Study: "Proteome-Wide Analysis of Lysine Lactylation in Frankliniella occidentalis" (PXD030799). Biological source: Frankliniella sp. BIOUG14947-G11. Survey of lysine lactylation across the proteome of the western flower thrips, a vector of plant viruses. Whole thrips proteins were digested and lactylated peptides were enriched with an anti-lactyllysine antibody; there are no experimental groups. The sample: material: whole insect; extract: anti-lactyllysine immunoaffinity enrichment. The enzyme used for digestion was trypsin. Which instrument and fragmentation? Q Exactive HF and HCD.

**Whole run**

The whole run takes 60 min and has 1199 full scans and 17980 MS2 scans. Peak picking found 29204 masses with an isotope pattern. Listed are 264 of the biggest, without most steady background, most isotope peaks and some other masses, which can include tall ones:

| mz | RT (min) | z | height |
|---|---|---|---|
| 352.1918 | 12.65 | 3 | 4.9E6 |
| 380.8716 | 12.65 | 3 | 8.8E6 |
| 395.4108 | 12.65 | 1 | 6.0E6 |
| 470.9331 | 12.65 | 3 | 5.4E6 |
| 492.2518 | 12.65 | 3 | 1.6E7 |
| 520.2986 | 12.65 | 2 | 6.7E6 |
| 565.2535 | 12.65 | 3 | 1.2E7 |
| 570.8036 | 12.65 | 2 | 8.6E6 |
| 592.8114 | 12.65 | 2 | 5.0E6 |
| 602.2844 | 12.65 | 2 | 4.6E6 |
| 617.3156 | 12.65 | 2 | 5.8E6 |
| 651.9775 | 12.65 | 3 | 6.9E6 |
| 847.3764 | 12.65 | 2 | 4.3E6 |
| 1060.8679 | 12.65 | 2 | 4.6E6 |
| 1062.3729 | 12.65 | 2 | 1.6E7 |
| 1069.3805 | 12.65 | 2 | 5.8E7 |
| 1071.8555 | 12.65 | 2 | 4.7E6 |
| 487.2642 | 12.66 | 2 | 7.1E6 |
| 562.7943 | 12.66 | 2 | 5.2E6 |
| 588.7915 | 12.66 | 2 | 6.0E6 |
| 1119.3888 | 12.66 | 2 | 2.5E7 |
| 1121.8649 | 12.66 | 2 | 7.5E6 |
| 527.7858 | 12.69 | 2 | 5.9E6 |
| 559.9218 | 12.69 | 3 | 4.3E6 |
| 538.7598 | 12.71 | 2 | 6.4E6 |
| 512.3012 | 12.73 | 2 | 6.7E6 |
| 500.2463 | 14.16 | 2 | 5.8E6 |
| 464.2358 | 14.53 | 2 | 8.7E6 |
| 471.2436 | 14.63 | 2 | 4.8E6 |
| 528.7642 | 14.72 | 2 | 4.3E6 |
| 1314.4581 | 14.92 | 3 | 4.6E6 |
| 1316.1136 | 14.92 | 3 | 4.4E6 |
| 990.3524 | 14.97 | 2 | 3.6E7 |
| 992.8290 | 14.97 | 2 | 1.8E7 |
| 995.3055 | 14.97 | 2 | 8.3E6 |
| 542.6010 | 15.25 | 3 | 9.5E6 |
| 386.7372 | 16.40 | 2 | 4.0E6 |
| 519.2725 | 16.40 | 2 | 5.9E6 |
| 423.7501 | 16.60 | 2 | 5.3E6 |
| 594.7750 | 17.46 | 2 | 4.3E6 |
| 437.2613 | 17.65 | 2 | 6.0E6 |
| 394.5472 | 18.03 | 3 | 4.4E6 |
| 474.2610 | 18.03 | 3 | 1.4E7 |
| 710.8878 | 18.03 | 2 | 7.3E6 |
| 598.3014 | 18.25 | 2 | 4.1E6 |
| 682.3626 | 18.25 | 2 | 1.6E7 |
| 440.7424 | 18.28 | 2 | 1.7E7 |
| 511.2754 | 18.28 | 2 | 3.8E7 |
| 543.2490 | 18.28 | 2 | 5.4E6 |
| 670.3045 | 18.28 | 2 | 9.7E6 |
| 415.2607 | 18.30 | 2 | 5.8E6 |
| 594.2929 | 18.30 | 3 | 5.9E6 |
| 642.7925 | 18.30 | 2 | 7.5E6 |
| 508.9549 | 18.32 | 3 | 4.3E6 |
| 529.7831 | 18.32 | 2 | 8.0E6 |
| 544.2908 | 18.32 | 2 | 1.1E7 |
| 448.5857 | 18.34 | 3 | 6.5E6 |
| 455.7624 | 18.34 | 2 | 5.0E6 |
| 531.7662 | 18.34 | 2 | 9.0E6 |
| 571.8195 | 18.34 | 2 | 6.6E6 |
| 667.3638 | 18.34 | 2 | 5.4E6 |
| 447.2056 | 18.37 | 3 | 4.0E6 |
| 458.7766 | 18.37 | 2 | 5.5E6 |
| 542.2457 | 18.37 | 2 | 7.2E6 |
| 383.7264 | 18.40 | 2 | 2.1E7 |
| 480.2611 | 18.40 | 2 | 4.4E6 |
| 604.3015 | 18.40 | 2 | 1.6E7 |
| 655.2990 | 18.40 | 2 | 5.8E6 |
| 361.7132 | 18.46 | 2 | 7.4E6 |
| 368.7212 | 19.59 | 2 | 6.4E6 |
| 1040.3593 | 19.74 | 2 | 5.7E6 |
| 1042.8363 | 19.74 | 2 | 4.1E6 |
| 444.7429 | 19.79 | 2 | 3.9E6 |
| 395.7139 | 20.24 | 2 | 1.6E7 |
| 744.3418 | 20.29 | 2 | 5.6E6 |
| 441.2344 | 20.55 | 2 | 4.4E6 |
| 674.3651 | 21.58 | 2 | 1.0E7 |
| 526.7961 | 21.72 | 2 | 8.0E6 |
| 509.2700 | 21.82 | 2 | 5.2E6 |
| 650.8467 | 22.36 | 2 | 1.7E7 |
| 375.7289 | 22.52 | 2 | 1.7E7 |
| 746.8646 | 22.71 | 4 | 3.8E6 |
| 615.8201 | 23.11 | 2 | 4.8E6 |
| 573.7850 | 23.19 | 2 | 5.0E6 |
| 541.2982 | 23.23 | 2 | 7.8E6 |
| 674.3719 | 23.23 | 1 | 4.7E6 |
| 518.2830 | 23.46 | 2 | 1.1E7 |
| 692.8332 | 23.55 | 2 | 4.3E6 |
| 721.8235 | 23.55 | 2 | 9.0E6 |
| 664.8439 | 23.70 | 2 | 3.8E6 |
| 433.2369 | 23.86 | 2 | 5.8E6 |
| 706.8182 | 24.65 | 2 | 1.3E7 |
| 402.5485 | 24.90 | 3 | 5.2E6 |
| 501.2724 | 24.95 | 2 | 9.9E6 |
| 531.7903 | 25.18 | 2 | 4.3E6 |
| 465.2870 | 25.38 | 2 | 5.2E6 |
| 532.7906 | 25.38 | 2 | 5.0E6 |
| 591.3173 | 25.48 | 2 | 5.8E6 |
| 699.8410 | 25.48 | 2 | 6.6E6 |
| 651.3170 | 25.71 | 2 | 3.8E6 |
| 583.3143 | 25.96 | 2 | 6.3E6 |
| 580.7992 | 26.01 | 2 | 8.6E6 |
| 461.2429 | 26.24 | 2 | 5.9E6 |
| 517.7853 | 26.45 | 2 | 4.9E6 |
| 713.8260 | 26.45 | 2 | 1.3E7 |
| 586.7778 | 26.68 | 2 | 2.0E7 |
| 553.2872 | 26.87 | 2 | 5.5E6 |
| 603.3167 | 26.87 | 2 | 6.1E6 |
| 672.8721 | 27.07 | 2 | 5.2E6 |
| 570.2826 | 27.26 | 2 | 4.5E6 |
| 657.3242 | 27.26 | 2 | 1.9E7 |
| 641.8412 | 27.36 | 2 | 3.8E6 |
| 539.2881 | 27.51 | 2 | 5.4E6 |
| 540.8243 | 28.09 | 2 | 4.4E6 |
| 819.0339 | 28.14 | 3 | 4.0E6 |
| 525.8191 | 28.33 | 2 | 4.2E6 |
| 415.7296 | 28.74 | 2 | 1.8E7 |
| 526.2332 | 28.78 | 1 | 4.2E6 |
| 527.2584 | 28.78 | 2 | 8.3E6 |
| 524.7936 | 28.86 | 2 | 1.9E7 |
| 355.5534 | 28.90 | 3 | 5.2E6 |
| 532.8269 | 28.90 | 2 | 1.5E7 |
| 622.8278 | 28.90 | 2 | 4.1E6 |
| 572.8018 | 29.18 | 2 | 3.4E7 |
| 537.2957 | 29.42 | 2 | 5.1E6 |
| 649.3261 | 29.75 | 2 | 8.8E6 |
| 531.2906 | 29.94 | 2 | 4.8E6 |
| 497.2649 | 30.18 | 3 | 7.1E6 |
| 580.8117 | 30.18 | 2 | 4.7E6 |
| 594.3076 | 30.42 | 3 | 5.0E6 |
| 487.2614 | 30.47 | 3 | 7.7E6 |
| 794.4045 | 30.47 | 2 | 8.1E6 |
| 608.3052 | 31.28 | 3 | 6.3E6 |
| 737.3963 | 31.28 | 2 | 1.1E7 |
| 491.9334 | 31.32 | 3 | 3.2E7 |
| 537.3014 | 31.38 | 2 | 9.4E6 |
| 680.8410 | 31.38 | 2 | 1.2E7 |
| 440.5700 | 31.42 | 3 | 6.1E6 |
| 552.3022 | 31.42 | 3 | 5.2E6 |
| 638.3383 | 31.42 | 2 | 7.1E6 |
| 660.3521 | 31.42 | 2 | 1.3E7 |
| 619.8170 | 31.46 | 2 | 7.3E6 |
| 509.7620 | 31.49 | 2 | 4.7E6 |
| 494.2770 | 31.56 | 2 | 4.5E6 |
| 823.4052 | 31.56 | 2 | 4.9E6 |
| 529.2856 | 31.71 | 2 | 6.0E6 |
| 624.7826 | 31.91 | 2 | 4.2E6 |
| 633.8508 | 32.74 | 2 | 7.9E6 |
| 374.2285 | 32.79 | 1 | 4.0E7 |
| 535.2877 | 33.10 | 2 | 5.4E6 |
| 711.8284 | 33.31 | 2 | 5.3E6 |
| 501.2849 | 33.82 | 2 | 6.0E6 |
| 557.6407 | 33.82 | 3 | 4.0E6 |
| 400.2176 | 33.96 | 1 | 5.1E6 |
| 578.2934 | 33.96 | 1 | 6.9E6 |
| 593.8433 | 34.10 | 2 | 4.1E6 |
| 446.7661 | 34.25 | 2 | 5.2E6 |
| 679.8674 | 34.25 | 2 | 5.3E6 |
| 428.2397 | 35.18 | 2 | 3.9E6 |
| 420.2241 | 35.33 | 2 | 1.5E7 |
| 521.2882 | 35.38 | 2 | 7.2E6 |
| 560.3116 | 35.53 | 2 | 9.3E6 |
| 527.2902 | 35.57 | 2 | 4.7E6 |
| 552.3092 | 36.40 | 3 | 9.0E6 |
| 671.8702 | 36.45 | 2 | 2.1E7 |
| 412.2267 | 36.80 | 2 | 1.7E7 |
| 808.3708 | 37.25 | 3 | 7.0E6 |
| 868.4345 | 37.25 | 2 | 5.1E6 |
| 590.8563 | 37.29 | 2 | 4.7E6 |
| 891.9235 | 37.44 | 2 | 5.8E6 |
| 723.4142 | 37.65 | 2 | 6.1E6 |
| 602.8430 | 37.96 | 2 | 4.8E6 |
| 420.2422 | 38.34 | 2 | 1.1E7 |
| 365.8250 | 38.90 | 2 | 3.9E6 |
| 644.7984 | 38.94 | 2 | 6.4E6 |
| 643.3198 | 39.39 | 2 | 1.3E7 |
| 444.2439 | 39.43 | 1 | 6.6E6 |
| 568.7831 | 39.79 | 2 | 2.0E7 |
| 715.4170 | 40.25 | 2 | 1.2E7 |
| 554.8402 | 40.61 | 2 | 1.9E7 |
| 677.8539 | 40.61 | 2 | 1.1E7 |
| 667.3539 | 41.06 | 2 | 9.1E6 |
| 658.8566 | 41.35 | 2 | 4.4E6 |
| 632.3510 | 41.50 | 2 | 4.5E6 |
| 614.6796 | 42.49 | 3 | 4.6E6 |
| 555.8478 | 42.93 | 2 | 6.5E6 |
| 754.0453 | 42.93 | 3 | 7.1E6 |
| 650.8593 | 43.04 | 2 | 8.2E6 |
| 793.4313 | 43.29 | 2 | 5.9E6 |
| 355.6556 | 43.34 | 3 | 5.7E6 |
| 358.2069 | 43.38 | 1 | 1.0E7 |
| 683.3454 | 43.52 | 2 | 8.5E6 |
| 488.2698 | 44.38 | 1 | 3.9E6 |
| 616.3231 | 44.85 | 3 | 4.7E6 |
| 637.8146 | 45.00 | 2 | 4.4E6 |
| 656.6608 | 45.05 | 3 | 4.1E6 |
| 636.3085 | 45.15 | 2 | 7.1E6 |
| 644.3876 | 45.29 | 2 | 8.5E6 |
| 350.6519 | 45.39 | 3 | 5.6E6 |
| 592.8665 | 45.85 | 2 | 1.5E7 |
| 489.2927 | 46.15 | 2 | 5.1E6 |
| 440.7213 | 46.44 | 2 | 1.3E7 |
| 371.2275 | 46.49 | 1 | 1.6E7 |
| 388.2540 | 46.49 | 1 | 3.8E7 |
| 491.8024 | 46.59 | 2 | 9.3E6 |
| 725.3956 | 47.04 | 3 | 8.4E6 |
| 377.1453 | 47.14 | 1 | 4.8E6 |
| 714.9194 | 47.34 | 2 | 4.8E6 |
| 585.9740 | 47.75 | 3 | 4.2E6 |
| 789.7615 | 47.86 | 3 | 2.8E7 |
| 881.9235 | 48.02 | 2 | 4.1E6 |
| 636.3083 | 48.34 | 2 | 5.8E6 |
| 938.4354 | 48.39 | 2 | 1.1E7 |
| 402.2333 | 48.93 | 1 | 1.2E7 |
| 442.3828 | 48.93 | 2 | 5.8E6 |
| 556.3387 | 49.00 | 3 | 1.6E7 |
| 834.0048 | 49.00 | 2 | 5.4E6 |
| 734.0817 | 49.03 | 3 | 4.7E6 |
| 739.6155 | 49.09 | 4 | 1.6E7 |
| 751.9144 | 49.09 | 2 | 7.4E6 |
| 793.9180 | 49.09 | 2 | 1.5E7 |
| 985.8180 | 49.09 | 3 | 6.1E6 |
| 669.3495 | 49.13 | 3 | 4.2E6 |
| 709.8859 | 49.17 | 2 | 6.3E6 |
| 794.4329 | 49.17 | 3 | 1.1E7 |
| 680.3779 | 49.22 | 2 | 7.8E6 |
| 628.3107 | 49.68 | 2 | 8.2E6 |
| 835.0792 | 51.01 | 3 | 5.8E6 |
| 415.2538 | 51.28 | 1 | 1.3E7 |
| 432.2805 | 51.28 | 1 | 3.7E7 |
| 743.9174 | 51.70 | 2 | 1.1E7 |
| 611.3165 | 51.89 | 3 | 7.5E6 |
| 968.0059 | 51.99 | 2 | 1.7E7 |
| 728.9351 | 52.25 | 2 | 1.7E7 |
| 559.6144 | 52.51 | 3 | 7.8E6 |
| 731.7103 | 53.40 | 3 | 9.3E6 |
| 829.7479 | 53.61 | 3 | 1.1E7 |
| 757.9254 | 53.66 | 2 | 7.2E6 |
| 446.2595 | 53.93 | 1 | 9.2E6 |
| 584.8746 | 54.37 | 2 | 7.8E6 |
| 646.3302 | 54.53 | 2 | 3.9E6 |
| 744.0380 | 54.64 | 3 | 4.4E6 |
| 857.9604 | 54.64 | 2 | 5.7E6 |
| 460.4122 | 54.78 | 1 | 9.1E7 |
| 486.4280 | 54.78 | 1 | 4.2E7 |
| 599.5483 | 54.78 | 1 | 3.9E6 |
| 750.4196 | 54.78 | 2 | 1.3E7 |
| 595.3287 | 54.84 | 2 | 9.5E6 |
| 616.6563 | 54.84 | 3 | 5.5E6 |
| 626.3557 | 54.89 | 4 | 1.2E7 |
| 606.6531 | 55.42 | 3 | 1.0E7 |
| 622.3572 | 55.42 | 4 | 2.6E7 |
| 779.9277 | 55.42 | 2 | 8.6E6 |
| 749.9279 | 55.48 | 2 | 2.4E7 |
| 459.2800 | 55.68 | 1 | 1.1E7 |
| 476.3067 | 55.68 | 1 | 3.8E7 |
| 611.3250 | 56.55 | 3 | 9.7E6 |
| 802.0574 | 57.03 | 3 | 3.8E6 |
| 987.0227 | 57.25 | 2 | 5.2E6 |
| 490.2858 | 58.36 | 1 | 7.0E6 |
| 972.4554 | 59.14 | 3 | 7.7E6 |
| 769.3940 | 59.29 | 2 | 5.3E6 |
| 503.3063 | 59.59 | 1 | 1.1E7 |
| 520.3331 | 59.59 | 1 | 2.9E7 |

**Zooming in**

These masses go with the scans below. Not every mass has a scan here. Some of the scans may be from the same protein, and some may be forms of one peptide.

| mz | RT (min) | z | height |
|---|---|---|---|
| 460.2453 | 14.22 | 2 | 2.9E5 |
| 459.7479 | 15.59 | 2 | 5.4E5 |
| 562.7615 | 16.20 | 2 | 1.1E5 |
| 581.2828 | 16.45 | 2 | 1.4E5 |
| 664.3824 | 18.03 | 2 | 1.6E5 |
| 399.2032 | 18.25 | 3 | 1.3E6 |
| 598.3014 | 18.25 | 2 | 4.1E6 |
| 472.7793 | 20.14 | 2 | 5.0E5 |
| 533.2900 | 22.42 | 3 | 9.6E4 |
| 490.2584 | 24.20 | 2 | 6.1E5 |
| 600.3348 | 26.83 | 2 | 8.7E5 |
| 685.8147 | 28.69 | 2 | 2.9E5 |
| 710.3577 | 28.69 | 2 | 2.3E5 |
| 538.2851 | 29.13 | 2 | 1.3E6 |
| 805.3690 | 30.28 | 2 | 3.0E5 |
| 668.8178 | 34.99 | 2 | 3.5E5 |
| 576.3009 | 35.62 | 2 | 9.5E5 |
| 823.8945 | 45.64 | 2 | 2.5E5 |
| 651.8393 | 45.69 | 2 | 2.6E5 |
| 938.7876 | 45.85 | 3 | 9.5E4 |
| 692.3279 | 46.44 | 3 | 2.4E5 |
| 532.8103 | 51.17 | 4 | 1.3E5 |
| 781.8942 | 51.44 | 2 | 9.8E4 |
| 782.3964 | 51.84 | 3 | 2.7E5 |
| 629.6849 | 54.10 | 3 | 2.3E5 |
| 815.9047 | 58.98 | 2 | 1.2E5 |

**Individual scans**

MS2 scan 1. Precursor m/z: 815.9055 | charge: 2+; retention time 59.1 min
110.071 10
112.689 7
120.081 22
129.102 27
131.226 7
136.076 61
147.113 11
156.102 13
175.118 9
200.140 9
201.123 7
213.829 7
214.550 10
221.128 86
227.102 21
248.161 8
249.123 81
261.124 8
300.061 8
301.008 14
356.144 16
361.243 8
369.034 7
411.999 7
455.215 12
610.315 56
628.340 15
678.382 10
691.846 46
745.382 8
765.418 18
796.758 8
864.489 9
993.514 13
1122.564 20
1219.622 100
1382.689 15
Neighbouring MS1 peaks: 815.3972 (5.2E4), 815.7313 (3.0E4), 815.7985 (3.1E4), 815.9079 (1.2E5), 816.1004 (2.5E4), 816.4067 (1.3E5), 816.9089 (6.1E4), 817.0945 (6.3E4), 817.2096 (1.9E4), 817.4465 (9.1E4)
Proposed sequence: TFYPEEVSSMVLTK (0.99)
Protein: Heat shock 70 kDa protein cognate 4 (LOC113213145, A0A6J1T8A0, Frankliniella occidentalis)
Fragment matches:
ion	m/z
immonium F	120.081
y1-H2O+	129.102
immonium Y	136.076
y1+	147.113
a2+	221.128
internal PE	227.102
y2+	248.161
b2+	249.123
internal YP	261.124
internal PEE	356.144
y3+	361.243
internal PEEV	455.215
y11++	610.315
y6+	678.382
y12++	691.846
y7+	765.418
y8+	864.489
y10+	1122.564
y11+	1219.622
y12+	1382.689

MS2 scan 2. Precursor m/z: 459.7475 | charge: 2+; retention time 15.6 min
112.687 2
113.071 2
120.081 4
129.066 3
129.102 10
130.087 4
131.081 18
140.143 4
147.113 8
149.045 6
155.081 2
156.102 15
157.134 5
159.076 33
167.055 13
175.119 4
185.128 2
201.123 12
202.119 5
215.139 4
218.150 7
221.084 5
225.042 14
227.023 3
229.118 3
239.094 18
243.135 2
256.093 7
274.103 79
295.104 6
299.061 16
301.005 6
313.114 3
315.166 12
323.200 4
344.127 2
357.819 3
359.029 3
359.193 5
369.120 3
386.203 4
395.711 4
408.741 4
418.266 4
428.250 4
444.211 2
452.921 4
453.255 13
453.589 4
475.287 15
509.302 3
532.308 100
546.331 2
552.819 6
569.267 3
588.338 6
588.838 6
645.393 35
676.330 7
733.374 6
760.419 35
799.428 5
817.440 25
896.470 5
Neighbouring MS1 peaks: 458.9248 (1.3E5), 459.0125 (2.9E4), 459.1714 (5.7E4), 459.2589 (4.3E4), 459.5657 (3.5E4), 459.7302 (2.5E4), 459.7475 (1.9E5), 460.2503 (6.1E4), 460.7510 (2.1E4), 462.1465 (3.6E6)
Proposed sequence: TGDLGGK(lac)AK (0.90)
Protein: Isocitrate dehydrogenase [NAD] subunit, mitochondrial (LOC113206934, A0A6J1SCV0, Frankliniella occidentalis)
Fragment matches:
ion	m/z
y1-H2O+	129.102
y1-NH3+	130.087
a2+	131.081
y1+	147.113
b2+	159.076
y2-NH3+	201.123
y2+	218.150
internal DL	229.118
b3-H2O+	256.093
b3+	274.103
internal GGK(lac)	315.166
y6++	323.200
internal GGK(lac)A	386.203
y3+	418.266
internal LGGK(lac)	428.250
b5+	444.211
y4+	475.287
y5+	532.308
y6+	645.393
y7+	760.419
y8-H2O+	799.428
y8+	817.440

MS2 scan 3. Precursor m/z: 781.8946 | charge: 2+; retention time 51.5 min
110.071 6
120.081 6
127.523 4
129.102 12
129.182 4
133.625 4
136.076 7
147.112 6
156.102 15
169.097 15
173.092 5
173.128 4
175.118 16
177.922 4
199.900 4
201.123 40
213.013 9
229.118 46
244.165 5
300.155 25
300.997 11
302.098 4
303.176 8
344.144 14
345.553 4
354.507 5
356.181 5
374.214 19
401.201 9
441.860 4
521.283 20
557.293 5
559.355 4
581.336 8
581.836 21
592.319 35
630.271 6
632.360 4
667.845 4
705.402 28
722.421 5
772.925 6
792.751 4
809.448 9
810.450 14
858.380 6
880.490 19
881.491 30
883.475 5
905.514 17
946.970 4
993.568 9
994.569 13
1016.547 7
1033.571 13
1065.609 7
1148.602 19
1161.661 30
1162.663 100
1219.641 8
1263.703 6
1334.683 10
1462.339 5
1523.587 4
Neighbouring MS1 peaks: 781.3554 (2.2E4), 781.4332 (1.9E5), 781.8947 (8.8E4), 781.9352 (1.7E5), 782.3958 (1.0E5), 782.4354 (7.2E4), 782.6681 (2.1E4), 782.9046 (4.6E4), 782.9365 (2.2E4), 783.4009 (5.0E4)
Proposed sequence: DIDADQK(lac)IAFAQR (0.90)
Protein: Pre-mRNA-processing factor 39 (LOC113210258, A0A6J1SSV3, Frankliniella occidentalis)
Fragment matches:
ion	m/z
immonium F	120.081
y1+	175.118
a2+	201.123
b2+	229.118
internal IDA	300.155
internal DAD	302.098
y2+	303.176
b3+	344.144
y3+	374.214
y4+	521.283
internal DQK(lac)I	557.293
y5+	592.319
y6+	705.402
b7+	858.380
y7+	905.514
y8-NH3+	1016.547
y8+	1033.571
y9+	1148.602
y10+	1219.641

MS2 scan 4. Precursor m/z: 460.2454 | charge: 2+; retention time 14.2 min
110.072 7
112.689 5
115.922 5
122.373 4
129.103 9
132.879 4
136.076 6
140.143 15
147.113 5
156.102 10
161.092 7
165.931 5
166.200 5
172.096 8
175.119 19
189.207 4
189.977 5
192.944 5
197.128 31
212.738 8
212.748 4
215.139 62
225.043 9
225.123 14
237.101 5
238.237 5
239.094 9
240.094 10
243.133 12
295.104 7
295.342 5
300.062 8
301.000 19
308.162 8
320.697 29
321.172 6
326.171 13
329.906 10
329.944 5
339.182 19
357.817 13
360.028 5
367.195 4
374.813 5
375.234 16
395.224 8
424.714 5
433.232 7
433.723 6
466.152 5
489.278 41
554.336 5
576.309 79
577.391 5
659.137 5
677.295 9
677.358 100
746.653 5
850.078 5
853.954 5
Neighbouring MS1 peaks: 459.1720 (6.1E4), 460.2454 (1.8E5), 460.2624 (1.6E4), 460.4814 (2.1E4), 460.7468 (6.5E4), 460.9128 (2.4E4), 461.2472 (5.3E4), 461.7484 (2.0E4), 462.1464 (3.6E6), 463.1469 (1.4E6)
Proposed sequence: ELTSNK(lac)R (0.75)
Protein: Heat shock 70 kDa protein cognate 4 (LOC113213145, A0A6J1T8A0, Frankliniella occidentalis), if the peptide is right
Fragment matches:
ion	m/z
y1+	175.119
a2+	215.139
b2-H2O+	225.123
b2+	243.133
b3-H2O+	326.171
y5++	339.182
y2+	375.234
y3+	489.278
y4+	576.309
y5+	677.358

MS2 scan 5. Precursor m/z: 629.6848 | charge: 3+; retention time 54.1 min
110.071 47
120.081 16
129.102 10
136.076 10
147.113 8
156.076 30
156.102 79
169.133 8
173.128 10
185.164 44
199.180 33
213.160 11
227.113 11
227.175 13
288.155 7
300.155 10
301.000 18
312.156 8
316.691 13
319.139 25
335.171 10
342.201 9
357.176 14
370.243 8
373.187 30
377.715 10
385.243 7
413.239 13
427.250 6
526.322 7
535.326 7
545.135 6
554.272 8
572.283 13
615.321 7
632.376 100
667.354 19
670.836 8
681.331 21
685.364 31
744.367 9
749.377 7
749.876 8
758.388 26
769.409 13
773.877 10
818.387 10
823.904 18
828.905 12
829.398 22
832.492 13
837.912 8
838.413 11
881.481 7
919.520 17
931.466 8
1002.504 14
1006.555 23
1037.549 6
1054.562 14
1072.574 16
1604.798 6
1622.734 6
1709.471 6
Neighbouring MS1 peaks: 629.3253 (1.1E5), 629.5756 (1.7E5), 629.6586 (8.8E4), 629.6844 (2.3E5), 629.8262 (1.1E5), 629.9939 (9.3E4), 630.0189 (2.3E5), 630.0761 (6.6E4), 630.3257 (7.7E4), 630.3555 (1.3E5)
Proposed sequence: LSFHSLPVSSK(lac)PFQIK (0.75)
Protein: LOW QUALITY PROTEIN: vitellogenin (LOC113214498, A0A6J1T7S5, Frankliniella occidentalis), if the peptide is right
Fragment matches:
ion	m/z
immonium H	110.071
immonium F	120.081
y1-H2O+	129.102
y1+	147.113
a2+	173.128
y5++	316.691
y3-H2O+	370.243
internal PFQ	373.187
y4+	535.326
b5-H2O+	554.272
b5+	572.283
y5+	632.376
b6-H2O+	667.354
b6+	685.364
y6+	832.492
b8+	881.481
y7+	919.520
y8+	1006.555
b10-H2O+	1037.549

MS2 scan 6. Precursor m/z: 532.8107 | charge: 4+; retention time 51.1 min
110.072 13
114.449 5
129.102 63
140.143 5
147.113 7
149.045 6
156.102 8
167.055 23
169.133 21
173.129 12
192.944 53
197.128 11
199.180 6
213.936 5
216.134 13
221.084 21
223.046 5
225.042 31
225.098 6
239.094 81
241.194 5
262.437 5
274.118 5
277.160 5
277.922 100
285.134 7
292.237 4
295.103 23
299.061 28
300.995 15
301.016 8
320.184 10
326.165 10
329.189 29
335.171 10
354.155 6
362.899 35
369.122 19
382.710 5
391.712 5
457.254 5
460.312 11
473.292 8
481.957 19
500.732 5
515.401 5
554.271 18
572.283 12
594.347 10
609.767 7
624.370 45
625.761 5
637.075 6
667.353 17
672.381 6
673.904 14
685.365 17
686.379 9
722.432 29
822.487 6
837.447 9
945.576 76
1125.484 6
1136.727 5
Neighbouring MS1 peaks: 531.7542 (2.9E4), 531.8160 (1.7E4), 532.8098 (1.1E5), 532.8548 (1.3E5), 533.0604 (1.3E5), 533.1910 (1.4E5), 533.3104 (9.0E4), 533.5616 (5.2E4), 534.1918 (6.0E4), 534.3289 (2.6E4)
Proposed sequence: LSFHSLPVSSKPFQIK(lac)LK (0.85)
Protein: LOW QUALITY PROTEIN: vitellogenin (LOC113214498, A0A6J1T7S5, Frankliniella occidentalis)
Fragment matches:
ion	m/z
immonium H	110.072
y1-H2O+	129.102
y1+	147.113
a2+	173.129
b7-H2O++	382.710
b7++	391.712
y3+	460.312
y7++	473.292
y12+++	481.957
b5-H2O+	554.271
b5+	572.283
y15+++	594.347
y10++	624.370
b6-H2O+	667.353
y17+++	672.381
y11++	673.904
b6+	685.365
y12++	722.432
y14++	822.487
y7+	945.576

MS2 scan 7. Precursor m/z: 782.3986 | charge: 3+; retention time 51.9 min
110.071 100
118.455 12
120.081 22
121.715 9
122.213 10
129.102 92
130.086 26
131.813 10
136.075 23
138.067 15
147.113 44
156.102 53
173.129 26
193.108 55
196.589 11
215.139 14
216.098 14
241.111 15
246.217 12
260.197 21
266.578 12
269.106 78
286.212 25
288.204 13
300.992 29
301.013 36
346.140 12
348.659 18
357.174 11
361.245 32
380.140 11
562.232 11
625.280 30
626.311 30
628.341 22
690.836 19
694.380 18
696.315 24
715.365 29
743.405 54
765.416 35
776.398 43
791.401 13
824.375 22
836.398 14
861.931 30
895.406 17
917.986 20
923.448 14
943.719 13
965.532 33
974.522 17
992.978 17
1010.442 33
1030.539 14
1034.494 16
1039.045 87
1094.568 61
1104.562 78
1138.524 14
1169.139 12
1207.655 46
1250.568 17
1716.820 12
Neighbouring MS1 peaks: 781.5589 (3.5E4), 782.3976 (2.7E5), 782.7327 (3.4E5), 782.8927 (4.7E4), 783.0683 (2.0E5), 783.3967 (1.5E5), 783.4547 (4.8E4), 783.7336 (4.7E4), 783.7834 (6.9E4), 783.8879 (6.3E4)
Proposed sequence: HMELNAQADKIEK(lac)AAFDTIK (0.90)
Protein: Isocitrate dehydrogenase [NAD] subunit, mitochondrial (LOC113206934, A0A6J1SCV0, Frankliniella occidentalis)
Fragment matches:
ion	m/z
immonium H	110.071
immonium F	120.081
y1-H2O+	129.102
y1-NH3+	130.086
y1+	147.113
internal TI	215.139
a2+	241.111
y2+	260.197
b2+	269.106
b6++	348.659
y3+	361.245
b3-H2O+	380.140
b5+	625.280
b11++	626.311
b12++	690.836
y6+	694.380
b6+	696.315
y7+	765.416
p-H2O+++	776.398
b7+	824.375
b15++	861.931
b8+	895.406
y16++	917.986
y8+	965.532
y17++	974.522
b17++	992.978
b9+	1010.442
y18-NH3++	1030.539
b18-H2O++	1034.494
y18++	1039.045
y9+	1094.568
y19++	1104.562
b10+	1138.524
y10+	1207.655

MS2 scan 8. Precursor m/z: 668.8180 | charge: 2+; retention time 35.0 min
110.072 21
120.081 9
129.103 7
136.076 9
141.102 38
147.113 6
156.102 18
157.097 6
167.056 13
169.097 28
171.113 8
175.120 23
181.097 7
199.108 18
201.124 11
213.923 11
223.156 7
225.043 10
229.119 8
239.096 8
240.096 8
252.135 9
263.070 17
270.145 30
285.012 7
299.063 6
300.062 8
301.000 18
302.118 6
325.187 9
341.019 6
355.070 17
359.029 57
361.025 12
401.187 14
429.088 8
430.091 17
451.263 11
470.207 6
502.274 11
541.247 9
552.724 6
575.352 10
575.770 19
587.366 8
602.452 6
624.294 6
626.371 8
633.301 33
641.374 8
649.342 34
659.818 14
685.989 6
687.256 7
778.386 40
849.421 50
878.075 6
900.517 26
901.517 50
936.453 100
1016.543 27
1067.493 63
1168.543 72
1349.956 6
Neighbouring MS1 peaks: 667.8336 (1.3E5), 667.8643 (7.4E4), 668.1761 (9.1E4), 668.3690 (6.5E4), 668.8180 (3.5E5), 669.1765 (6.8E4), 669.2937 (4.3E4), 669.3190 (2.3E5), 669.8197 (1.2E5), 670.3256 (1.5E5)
Proposed sequence: APTMSAEFNNVR (0.99)
Protein: LOW QUALITY PROTEIN: vitellogenin (LOC113214498, A0A6J1T7S5, Frankliniella occidentalis)
Fragment matches:
ion	m/z
immonium F	120.081
a2+	141.102
b2+	169.097
internal PT-CO	171.113
y1+	175.120
internal PT-H2O	181.097
internal PT	199.108
b3-H2O+	252.135
b3+	270.145
b4+	401.187
b5-H2O+	470.207
y4+	502.274
b6-H2O+	541.247
y10-H2O++	575.770
y11-H2O++	624.294
y11++	633.301
y5+	649.342
p-H2O++	659.818
y6+	778.386
y7+	849.421
y8+	936.453
y9+	1067.493
y10+	1168.543

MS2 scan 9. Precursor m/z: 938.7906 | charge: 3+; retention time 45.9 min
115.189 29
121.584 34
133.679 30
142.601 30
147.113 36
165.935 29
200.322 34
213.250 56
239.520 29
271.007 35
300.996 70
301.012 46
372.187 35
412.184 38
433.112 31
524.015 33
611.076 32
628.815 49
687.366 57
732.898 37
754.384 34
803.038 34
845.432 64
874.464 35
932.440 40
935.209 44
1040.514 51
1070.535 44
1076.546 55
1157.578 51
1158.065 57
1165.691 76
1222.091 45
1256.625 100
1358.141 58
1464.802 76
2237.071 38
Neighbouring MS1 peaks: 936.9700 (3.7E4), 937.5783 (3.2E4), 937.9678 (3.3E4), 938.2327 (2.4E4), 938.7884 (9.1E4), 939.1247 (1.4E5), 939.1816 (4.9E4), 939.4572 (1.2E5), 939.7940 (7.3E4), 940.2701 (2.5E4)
Proposed sequence: VSNAEYAK(lac)VHQQMPAGWGTPIQDSK (0.40)
Protein: LOW QUALITY PROTEIN: vitellogenin (LOC113214498, A0A6J1T7S5, Frankliniella occidentalis), if the peptide is right
Fragment matches:
ion	m/z
y1+	147.113
b4+	372.187
y12++	628.815
y6+	687.366
y8+	845.432
y18++	1040.514
y10-H2O+	1070.535
y20++	1157.578
y21++	1222.091
y12+	1256.625
y24++	1358.141

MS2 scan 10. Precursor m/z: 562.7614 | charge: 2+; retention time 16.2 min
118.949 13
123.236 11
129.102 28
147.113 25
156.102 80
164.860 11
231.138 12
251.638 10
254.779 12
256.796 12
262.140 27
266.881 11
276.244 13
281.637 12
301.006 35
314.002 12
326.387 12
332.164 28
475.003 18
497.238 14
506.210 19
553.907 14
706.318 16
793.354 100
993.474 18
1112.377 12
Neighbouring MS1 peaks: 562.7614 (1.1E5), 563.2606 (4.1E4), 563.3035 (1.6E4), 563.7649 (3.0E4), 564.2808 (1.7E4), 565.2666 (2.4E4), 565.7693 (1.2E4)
Proposed sequence: MK(lac)STVEDDK (0.90)
Protein: Heat shock 70 kDa protein cognate 4 (LOC113213145, A0A6J1T8A0, Frankliniella occidentalis)
Fragment matches:
ion	m/z
y1-H2O+	129.102
y1+	147.113
y2+	262.140
b2+	332.164
y8++	497.238
y4+	506.210
y6+	706.318
y7+	793.354
y8+	993.474

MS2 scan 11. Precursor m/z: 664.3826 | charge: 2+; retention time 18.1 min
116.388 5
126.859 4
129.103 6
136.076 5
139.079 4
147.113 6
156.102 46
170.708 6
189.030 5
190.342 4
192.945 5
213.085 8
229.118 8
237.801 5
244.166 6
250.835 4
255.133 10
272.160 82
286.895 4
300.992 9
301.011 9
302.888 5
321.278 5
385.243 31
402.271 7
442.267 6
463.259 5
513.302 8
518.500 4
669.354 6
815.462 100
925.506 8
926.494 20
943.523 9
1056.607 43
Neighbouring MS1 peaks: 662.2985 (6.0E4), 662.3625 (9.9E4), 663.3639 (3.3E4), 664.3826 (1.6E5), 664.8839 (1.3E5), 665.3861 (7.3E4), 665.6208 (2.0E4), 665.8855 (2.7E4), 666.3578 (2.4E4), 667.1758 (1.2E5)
Proposed sequence: AK(lac)LQPIESNKK (0.40)
Protein: LOW QUALITY PROTEIN: vitellogenin (LOC113214498, A0A6J1T7S5, Frankliniella occidentalis), if the peptide is right
Fragment matches:
ion	m/z
y1-H2O+	129.103
y1+	147.113
a2+	244.166
b2-NH3+	255.133
b2+	272.160
b3+	385.243
internal K(lac)LQ	442.267
y8-H2O++	463.259
b4+	513.302
internal PIESNK	669.354
y7+	815.462
y8-H2O+	925.506
y8-NH3+	926.494
y8+	943.523
y9+	1056.607

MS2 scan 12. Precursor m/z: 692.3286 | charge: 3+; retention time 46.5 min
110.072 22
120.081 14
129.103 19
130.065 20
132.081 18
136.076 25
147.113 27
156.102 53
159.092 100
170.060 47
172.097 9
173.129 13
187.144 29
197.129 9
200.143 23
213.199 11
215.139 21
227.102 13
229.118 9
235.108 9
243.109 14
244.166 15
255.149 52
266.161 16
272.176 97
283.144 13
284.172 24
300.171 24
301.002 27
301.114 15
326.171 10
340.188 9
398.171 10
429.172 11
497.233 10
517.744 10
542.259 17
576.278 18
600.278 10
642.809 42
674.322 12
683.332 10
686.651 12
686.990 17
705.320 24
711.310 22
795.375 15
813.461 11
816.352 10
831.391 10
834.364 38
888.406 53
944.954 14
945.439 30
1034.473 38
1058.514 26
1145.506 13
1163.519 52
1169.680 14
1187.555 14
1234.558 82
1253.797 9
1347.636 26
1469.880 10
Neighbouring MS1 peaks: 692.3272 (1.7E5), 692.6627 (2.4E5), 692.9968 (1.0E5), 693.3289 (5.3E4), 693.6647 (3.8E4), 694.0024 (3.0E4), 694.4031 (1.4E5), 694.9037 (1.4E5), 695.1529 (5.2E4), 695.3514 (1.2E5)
Proposed sequence: WLDANQLAEK(lac)EEYEHK (0.90)
Protein: Heat shock 70 kDa protein cognate 4 (LOC113213145, A0A6J1T8A0, Frankliniella occidentalis)
Fragment matches:
ion	m/z
immonium H	110.072
y1-H2O+	129.103
immonium Y	136.076
y1+	147.113
immonium W	159.092
internal LD	229.118
internal NQ	243.109
y2-H2O+	266.161
a2+	272.176
y2+	284.172
b2+	300.171
internal DAN	301.114
internal DANQ	429.172
y7++	517.744
y4+	576.278
b5+	600.278
y10++	674.322
p-NH3+++	686.651
p-NH3+++ isotope	686.990
y5+	705.320
b6-NH3+	711.310
y12++	795.375
y6-H2O+	816.352
y6+	834.364
y14++	888.406
y15++	944.954
y7+	1034.473
y8-H2O+	1145.506
y8+	1163.519
y9+	1234.558
y10+	1347.636

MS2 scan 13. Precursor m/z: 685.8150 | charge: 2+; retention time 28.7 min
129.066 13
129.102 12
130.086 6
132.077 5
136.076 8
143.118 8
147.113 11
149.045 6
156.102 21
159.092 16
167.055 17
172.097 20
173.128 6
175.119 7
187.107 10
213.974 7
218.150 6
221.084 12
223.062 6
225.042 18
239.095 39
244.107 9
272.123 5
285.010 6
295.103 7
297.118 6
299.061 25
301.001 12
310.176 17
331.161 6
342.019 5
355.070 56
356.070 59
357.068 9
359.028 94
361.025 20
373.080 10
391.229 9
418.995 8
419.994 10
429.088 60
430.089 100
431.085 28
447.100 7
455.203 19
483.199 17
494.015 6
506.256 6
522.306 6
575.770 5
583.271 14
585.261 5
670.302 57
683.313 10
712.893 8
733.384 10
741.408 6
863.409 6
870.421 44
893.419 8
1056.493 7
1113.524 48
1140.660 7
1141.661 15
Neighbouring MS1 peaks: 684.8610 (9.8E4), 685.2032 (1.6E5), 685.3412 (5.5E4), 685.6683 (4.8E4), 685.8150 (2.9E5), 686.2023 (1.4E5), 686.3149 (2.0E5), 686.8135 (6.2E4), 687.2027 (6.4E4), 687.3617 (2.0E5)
Proposed sequence: EQGWK(lac)SGSEYK (0.90)
Protein: LOW QUALITY PROTEIN: vitellogenin (LOC113214498, A0A6J1T7S5, Frankliniella occidentalis)
Fragment matches:
ion	m/z
y1-H2O+	129.102
y1-NH3+	130.086
immonium Y	136.076
y1+	147.113
immonium W	159.092
b3-H2O+	297.118
y2+	310.176
b4-H2O+	483.199
y5+	583.271
y6+	670.302
b5-H2O+	683.313
y7+	870.421
y8+	1056.493
y9+	1113.524

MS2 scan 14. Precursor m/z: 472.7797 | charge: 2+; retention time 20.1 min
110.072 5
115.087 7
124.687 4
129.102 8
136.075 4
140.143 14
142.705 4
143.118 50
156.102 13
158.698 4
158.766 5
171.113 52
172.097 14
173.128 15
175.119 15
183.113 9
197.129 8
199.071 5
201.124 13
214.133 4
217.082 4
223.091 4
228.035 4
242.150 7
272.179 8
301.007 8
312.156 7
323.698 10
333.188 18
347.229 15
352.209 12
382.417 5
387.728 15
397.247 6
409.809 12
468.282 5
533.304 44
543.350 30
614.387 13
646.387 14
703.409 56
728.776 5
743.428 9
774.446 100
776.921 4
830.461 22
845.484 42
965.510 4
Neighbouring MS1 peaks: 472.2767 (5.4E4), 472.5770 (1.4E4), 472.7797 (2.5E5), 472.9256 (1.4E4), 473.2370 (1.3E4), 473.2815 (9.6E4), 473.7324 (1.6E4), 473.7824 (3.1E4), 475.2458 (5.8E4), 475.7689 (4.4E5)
Proposed sequence: VAAGIK(lac)SAR (0.90)
Protein: LOW QUALITY PROTEIN: vitellogenin (LOC113214498, A0A6J1T7S5, Frankliniella occidentalis)
Fragment matches:
ion	m/z
a2+	143.118
b2+	171.113
y1+	175.119
b3+	242.150
y5++	323.698
y3+	333.188
y6++	352.209
y7++	387.728
y4+	533.304
y5+	646.387
y6+	703.409
y7+	774.446
y8+	845.484

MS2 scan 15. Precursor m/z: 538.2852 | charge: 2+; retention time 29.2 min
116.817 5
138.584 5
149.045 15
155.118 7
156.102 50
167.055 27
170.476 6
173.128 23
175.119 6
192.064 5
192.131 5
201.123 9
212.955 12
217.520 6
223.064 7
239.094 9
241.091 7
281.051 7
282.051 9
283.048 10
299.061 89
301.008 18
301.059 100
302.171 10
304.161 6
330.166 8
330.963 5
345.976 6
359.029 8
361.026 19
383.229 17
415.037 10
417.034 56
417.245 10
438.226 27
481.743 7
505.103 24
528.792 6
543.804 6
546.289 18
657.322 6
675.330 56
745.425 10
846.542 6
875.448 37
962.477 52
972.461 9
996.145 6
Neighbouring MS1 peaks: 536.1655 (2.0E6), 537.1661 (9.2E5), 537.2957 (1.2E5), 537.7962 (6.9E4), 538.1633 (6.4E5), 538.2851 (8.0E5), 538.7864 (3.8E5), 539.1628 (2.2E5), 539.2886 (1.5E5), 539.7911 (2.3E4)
Proposed sequence: LSK(lac)EEIER (0.90)
Protein: Heat shock 70 kDa protein cognate 4 (LOC113213145, A0A6J1T8A0, Frankliniella occidentalis)
Fragment matches:
ion	m/z
a2+	173.128
y1+	175.119
b2+	201.123
y2+	304.161
b5++	330.166
b3-H2O+	383.229
y3+	417.245
y6++	438.226
y7++	481.743
y4+	546.289
y5-H2O+	657.322
y5+	675.330
y6+	875.448
y7+	962.477

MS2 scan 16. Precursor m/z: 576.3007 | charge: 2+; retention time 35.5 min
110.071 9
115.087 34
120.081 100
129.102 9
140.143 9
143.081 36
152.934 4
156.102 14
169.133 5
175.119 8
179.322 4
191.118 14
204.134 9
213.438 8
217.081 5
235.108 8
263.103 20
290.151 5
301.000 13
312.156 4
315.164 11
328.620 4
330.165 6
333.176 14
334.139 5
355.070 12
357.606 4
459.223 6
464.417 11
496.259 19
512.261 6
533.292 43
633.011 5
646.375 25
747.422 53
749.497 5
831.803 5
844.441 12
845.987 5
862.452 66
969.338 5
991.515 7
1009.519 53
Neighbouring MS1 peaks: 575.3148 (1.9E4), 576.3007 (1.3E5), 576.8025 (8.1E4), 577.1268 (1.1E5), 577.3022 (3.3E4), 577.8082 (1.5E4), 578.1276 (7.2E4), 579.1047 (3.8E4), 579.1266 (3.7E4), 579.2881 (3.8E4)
Proposed sequence: AAFDTIK(lac)EGK (0.90)
Protein: Isocitrate dehydrogenase [NAD] subunit, mitochondrial (LOC113206934, A0A6J1SCV0, Frankliniella occidentalis)
Fragment matches:
ion	m/z
a2+	115.087
immonium F	120.081
y1-H2O+	129.102
b2+	143.081
y2+	204.134
internal DT	217.081
internal FD-CO	235.108
internal FD	263.103
b3+	290.151
internal K(lac)E-H2O	312.156
y3-H2O+	315.164
internal K(lac)E	330.165
y3+	333.176
internal AFD	334.139
y8-H2O++	496.259
y4+	533.292
y5+	646.375
y6+	747.422
y7-H2O+	844.441
y7+	862.452
y8-H2O+	991.515
y8+	1009.519

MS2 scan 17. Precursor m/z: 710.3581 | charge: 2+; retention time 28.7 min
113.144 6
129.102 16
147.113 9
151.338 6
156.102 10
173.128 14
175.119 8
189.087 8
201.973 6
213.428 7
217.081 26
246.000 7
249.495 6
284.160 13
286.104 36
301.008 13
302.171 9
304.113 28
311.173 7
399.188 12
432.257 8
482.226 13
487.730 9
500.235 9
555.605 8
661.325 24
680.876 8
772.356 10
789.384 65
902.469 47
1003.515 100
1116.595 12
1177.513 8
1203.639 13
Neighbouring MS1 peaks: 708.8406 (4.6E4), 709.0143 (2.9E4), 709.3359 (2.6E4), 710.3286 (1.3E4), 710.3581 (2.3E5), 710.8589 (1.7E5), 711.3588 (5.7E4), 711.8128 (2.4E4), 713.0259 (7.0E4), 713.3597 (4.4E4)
Proposed sequence: SESITIQNDK(lac)GR (0.90)
Protein: a variant or close relative of Heat shock 70 kDa protein cognate 4 (LOC113213145, A0A6J1T8A0, Frankliniella occidentalis)
Fragment matches:
ion	m/z
y1+	175.119
a2+	189.087
b2+	217.081
internal SIT-H2O	284.160
b3-H2O+	286.104
internal SIT	302.171
b3+	304.113
b4-H2O+	399.188
y3+	432.257
b5-H2O+	500.235
y5+	661.325
y6-NH3+	772.356
y6+	789.384
y7+	902.469
y8+	1003.515
y9+	1116.595
y10+	1203.639

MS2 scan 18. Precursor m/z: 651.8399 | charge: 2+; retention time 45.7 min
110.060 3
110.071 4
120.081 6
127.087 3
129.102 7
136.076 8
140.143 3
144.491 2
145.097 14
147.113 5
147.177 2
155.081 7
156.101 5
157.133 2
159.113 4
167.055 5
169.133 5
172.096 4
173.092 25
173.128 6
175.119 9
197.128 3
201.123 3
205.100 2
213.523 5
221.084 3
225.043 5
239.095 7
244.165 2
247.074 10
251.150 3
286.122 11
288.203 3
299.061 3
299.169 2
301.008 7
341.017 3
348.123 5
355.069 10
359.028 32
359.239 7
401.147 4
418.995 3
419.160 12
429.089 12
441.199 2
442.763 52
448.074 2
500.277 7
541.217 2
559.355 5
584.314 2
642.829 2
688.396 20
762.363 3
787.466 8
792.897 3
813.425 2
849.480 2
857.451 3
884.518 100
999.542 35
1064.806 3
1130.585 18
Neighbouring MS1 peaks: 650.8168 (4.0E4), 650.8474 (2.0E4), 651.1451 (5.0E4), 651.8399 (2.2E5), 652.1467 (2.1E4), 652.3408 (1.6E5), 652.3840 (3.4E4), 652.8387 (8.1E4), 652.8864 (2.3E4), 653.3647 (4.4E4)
Proposed sequence: ATMDPVEK(lac)ALR (0.90)
Protein: Heat shock 70 kDa protein cognate 4 (LOC113213145, A0A6J1T8A0, Frankliniella occidentalis)
Fragment matches:
ion	m/z
a2+	145.097
b2-H2O+	155.081
internal PV-CO	169.133
b2+	173.092
y1+	175.119
internal PV	197.128
internal MD	247.074
b3-H2O+	286.122
y2+	288.203
internal TMD	348.123
y3+	359.239
b4-H2O+	401.147
b4+	419.160
internal DPVE	441.199
y7++	442.763
y8++	500.277
y4+	559.355
p-H2O++	642.829
y5+	688.396
y6+	787.466
y7+	884.518
y8+	999.542
y9+	1130.585

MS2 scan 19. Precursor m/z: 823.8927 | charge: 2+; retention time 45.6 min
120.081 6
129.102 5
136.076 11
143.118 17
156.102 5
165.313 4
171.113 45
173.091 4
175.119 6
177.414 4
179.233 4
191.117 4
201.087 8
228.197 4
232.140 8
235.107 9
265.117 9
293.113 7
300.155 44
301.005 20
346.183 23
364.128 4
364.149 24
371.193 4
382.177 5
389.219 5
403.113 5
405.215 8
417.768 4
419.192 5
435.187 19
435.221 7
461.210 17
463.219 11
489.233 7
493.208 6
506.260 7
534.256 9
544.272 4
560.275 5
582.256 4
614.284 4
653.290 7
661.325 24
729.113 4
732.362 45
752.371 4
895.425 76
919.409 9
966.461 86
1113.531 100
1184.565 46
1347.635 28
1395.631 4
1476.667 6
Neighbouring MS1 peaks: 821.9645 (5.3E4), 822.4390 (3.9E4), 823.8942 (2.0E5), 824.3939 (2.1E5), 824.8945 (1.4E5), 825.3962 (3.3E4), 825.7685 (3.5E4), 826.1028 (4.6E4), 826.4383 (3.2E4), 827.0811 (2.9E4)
Proposed sequence: VAEYAFAYAK(lac)DNGR (0.90)
Protein: Isocitrate dehydrogenase [NAD] subunit, mitochondrial (LOC113206934, A0A6J1SCV0, Frankliniella occidentalis)
Fragment matches:
ion	m/z
immonium F	120.081
immonium Y	136.076
a2+	143.118
b2+	171.113
internal AE-CO	173.091
y1+	175.119
internal AE	201.087
y2+	232.140
internal YA	235.107
internal EY-CO	265.117
internal EY	293.113
b3+	300.155
y3+	346.183
internal AEY	364.149
internal YAF	382.177
internal AEYA	435.187
a4+	435.221
y4+	461.210
b4+	463.219
a5+	506.260
b5+	534.256
y5+	661.325
y6+	732.362
y7+	895.425
y8+	966.461
y9+	1113.531
y10+	1184.565
y11+	1347.635
y12+	1476.667

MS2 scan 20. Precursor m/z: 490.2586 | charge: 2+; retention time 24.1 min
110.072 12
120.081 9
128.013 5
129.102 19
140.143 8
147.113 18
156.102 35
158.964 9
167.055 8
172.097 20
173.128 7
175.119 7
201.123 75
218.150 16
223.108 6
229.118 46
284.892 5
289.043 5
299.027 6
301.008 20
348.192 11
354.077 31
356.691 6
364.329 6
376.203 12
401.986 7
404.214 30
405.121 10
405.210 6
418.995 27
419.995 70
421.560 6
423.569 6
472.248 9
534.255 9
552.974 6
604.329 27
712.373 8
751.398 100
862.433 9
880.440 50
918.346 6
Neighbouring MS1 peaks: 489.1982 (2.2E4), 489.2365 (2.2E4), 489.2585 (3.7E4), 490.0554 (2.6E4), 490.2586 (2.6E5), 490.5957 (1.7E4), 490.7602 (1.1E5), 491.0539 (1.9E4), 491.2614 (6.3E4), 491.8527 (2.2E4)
Proposed sequence: VEFK(lac)GEAK (0.90)
Protein: Heat shock 70 kDa protein cognate 4 (LOC113213145, A0A6J1T8A0, Frankliniella occidentalis)
Fragment matches:
ion	m/z
immonium F	120.081
y1-H2O+	129.102
y1+	147.113
a2+	201.123
y2+	218.150
b2+	229.118
a3+	348.192
y6++	376.203
y4+	404.214
internal FK(lac)G	405.210
internal EFK(lac)G	534.255
y5+	604.329
y6+	751.398
y7-H2O+	862.433
y7+	880.440

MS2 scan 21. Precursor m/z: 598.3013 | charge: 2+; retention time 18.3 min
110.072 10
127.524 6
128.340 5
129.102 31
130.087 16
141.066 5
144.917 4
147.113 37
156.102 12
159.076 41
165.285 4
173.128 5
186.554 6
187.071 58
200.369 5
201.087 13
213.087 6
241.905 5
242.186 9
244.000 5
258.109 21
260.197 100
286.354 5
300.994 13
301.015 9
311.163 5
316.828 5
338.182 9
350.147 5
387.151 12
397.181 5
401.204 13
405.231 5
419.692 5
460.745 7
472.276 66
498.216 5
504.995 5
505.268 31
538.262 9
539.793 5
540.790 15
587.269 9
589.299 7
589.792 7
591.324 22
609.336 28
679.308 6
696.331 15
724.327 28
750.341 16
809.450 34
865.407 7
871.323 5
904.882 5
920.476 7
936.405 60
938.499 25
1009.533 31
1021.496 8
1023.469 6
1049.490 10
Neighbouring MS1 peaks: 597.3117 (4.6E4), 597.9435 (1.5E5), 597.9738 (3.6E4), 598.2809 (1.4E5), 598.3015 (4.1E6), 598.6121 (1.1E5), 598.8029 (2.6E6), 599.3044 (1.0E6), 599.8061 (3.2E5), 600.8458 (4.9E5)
Proposed sequence: DAAEK(lac)HPDIK (0.90)
Protein: Isocitrate dehydrogenase [NAD] subunit, mitochondrial (LOC113206934, A0A6J1SCV0, Frankliniella occidentalis)
Fragment matches:
ion	m/z
immonium H	110.072
y1-H2O+	129.102
y1-NH3+	130.087
y1+	147.113
a2+	159.076
b2+	187.071
internal AE	201.087
internal PD	213.087
y2-H2O+	242.186
b3+	258.109
y2+	260.197
internal K(lac)H	338.182
internal HPD	350.147
b4+	387.151
internal AEK(lac)	401.204
y6++	405.231
y7-H2O++	460.745
y4+	472.276
y8++	505.268
internal AEK(lac)H	538.262
y9++	540.790
b5+	587.269
p-H2O++	589.299
p-NH3++	589.792
y5-H2O+	591.324
y5+	609.336
a6+	696.331
b6+	724.327
y6+	809.450
y7-H2O+	920.476
b8+	936.405
y7+	938.499
y8+	1009.533
a9+	1021.496
b9+	1049.490

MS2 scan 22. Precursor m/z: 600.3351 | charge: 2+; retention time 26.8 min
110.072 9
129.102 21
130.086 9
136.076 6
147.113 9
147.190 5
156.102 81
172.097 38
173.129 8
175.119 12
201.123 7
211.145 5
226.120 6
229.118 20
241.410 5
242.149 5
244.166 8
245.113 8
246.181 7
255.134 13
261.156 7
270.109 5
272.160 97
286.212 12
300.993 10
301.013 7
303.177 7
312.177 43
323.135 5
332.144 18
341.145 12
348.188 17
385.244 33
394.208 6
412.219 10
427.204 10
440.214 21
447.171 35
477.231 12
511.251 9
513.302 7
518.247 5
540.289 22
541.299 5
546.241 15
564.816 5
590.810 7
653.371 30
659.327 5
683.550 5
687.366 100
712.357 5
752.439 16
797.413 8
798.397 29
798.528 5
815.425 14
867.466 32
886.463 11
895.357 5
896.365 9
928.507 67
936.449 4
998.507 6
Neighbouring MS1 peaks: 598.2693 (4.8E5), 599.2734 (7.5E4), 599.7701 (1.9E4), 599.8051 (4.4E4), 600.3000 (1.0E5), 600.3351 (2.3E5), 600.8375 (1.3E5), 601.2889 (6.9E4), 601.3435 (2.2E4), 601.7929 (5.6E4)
Proposed sequence: AK(lac)LQPIESNK (0.90)
Protein: LOW QUALITY PROTEIN: vitellogenin (LOC113214498, A0A6J1T7S5, Frankliniella occidentalis)
Fragment matches:
ion	m/z
y1-H2O+	129.102
y1-NH3+	130.086
y1+	147.113
internal PI	211.145
internal QP	226.120
internal LQ	242.149
a2+	244.166
b2-NH3+	255.134
y2+	261.156
b2+	272.160
y3+	348.188
b3+	385.244
y4+	477.231
b4+	513.302
y9++	564.816
y6+	687.366
y7-H2O+	797.413
y7-NH3+	798.397
y7+	815.425
y8+	928.507

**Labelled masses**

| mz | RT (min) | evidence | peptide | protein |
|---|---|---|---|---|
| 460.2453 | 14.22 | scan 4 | ELTSNK(lac)R (uncertain) | Heat shock 70 kDa protein cognate 4 (A0A6J1T8A0), if the peptide is right |
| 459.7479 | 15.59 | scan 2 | TGDLGGK(lac)AK | Isocitrate dehydrogenase [NAD] subunit, mitochondrial (A0A6J1SCV0) |
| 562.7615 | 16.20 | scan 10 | MK(lac)STVEDDK | Heat shock 70 kDa protein cognate 4 (A0A6J1T8A0) |
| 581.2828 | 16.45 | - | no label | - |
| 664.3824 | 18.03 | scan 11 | AK(lac)LQPIESNKK (only a guess) | LOW QUALITY PROTEIN: vitellogenin (A0A6J1T7S5), if the peptide is right |
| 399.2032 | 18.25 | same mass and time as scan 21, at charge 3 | DAAEK(lac)HPDIK | Isocitrate dehydrogenase [NAD] subunit, mitochondrial (A0A6J1SCV0) |
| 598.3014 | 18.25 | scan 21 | DAAEK(lac)HPDIK | Isocitrate dehydrogenase [NAD] subunit, mitochondrial (A0A6J1SCV0) |
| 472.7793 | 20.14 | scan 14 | VAAGIK(lac)SAR | LOW QUALITY PROTEIN: vitellogenin (A0A6J1T7S5) |
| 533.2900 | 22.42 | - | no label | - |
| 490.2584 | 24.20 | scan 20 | VEFK(lac)GEAK | Heat shock 70 kDa protein cognate 4 (A0A6J1T8A0) |
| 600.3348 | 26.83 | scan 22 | AK(lac)LQPIESNK | LOW QUALITY PROTEIN: vitellogenin (A0A6J1T7S5) |
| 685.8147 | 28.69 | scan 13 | EQGWK(lac)SGSEYK | LOW QUALITY PROTEIN: vitellogenin (A0A6J1T7S5) |
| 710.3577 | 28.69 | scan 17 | SESITIQNDK(lac)GR | a variant or close relative of Heat shock 70 kDa protein cognate 4 (A0A6J1T8A0) |
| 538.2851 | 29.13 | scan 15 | LSK(lac)EEIER | Heat shock 70 kDa protein cognate 4 (A0A6J1T8A0) |
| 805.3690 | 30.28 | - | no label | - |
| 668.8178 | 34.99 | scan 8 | APTMSAEFNNVR | LOW QUALITY PROTEIN: vitellogenin (A0A6J1T7S5) |
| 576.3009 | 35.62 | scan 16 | AAFDTIK(lac)EGK | Isocitrate dehydrogenase [NAD] subunit, mitochondrial (A0A6J1SCV0) |
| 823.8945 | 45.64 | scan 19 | VAEYAFAYAK(lac)DNGR | Isocitrate dehydrogenase [NAD] subunit, mitochondrial (A0A6J1SCV0) |
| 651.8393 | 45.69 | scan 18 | ATMDPVEK(lac)ALR | Heat shock 70 kDa protein cognate 4 (A0A6J1T8A0) |
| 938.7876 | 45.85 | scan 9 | VSNAEYAK(lac)VHQQMPAGWGTPIQDSK (only a guess) | LOW QUALITY PROTEIN: vitellogenin (A0A6J1T7S5), if the peptide is right |
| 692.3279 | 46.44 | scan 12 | WLDANQLAEK(lac)EEYEHK | Heat shock 70 kDa protein cognate 4 (A0A6J1T8A0) |
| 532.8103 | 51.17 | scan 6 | LSFHSLPVSSKPFQIK(lac)LK | LOW QUALITY PROTEIN: vitellogenin (A0A6J1T7S5) |
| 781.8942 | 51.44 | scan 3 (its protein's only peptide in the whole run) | DIDADQK(lac)IAFAQR | Pre-mRNA-processing factor 39 (A0A6J1SSV3) (rests on one peptide) |
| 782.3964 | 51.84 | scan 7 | HMELNAQADKIEK(lac)AAFDTIK | Isocitrate dehydrogenase [NAD] subunit, mitochondrial (A0A6J1SCV0) |
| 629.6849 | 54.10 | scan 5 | LSFHSLPVSSK(lac)PFQIK (uncertain) | LOW QUALITY PROTEIN: vitellogenin (A0A6J1T7S5), if the peptide is right |
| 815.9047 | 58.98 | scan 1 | TFYPEEVSSMVLTK | Heat shock 70 kDa protein cognate 4 (A0A6J1T8A0) |

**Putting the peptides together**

- Scans 1, 10, 12, 15, 17, 18 and 20: 7 peptides of Heat shock 70 kDa protein cognate 4 (LOC113213145, A0A6J1T8A0, Frankliniella occidentalis) or of its close relatives. Scan 4 may belong here too.
- Scans 2, 7, 16, 19 and 21: 5 peptides of Isocitrate dehydrogenase [NAD] subunit, mitochondrial (LOC113206934, A0A6J1SCV0, Frankliniella occidentalis). These scans cover residues 209-222, 247-256, 346-368 and 371-379 of its 394 residues.
- Scans 6, 8, 13, 14 and 22: 5 peptides of LOW QUALITY PROTEIN: vitellogenin (LOC113214498, A0A6J1T7S5, Frankliniella occidentalis). These scans cover residues 18-28, 94-111, 1201-1210, 1403-1411 and 1625-1636 of its 2017 residues. Scans 5, 9 and 11 may belong here too.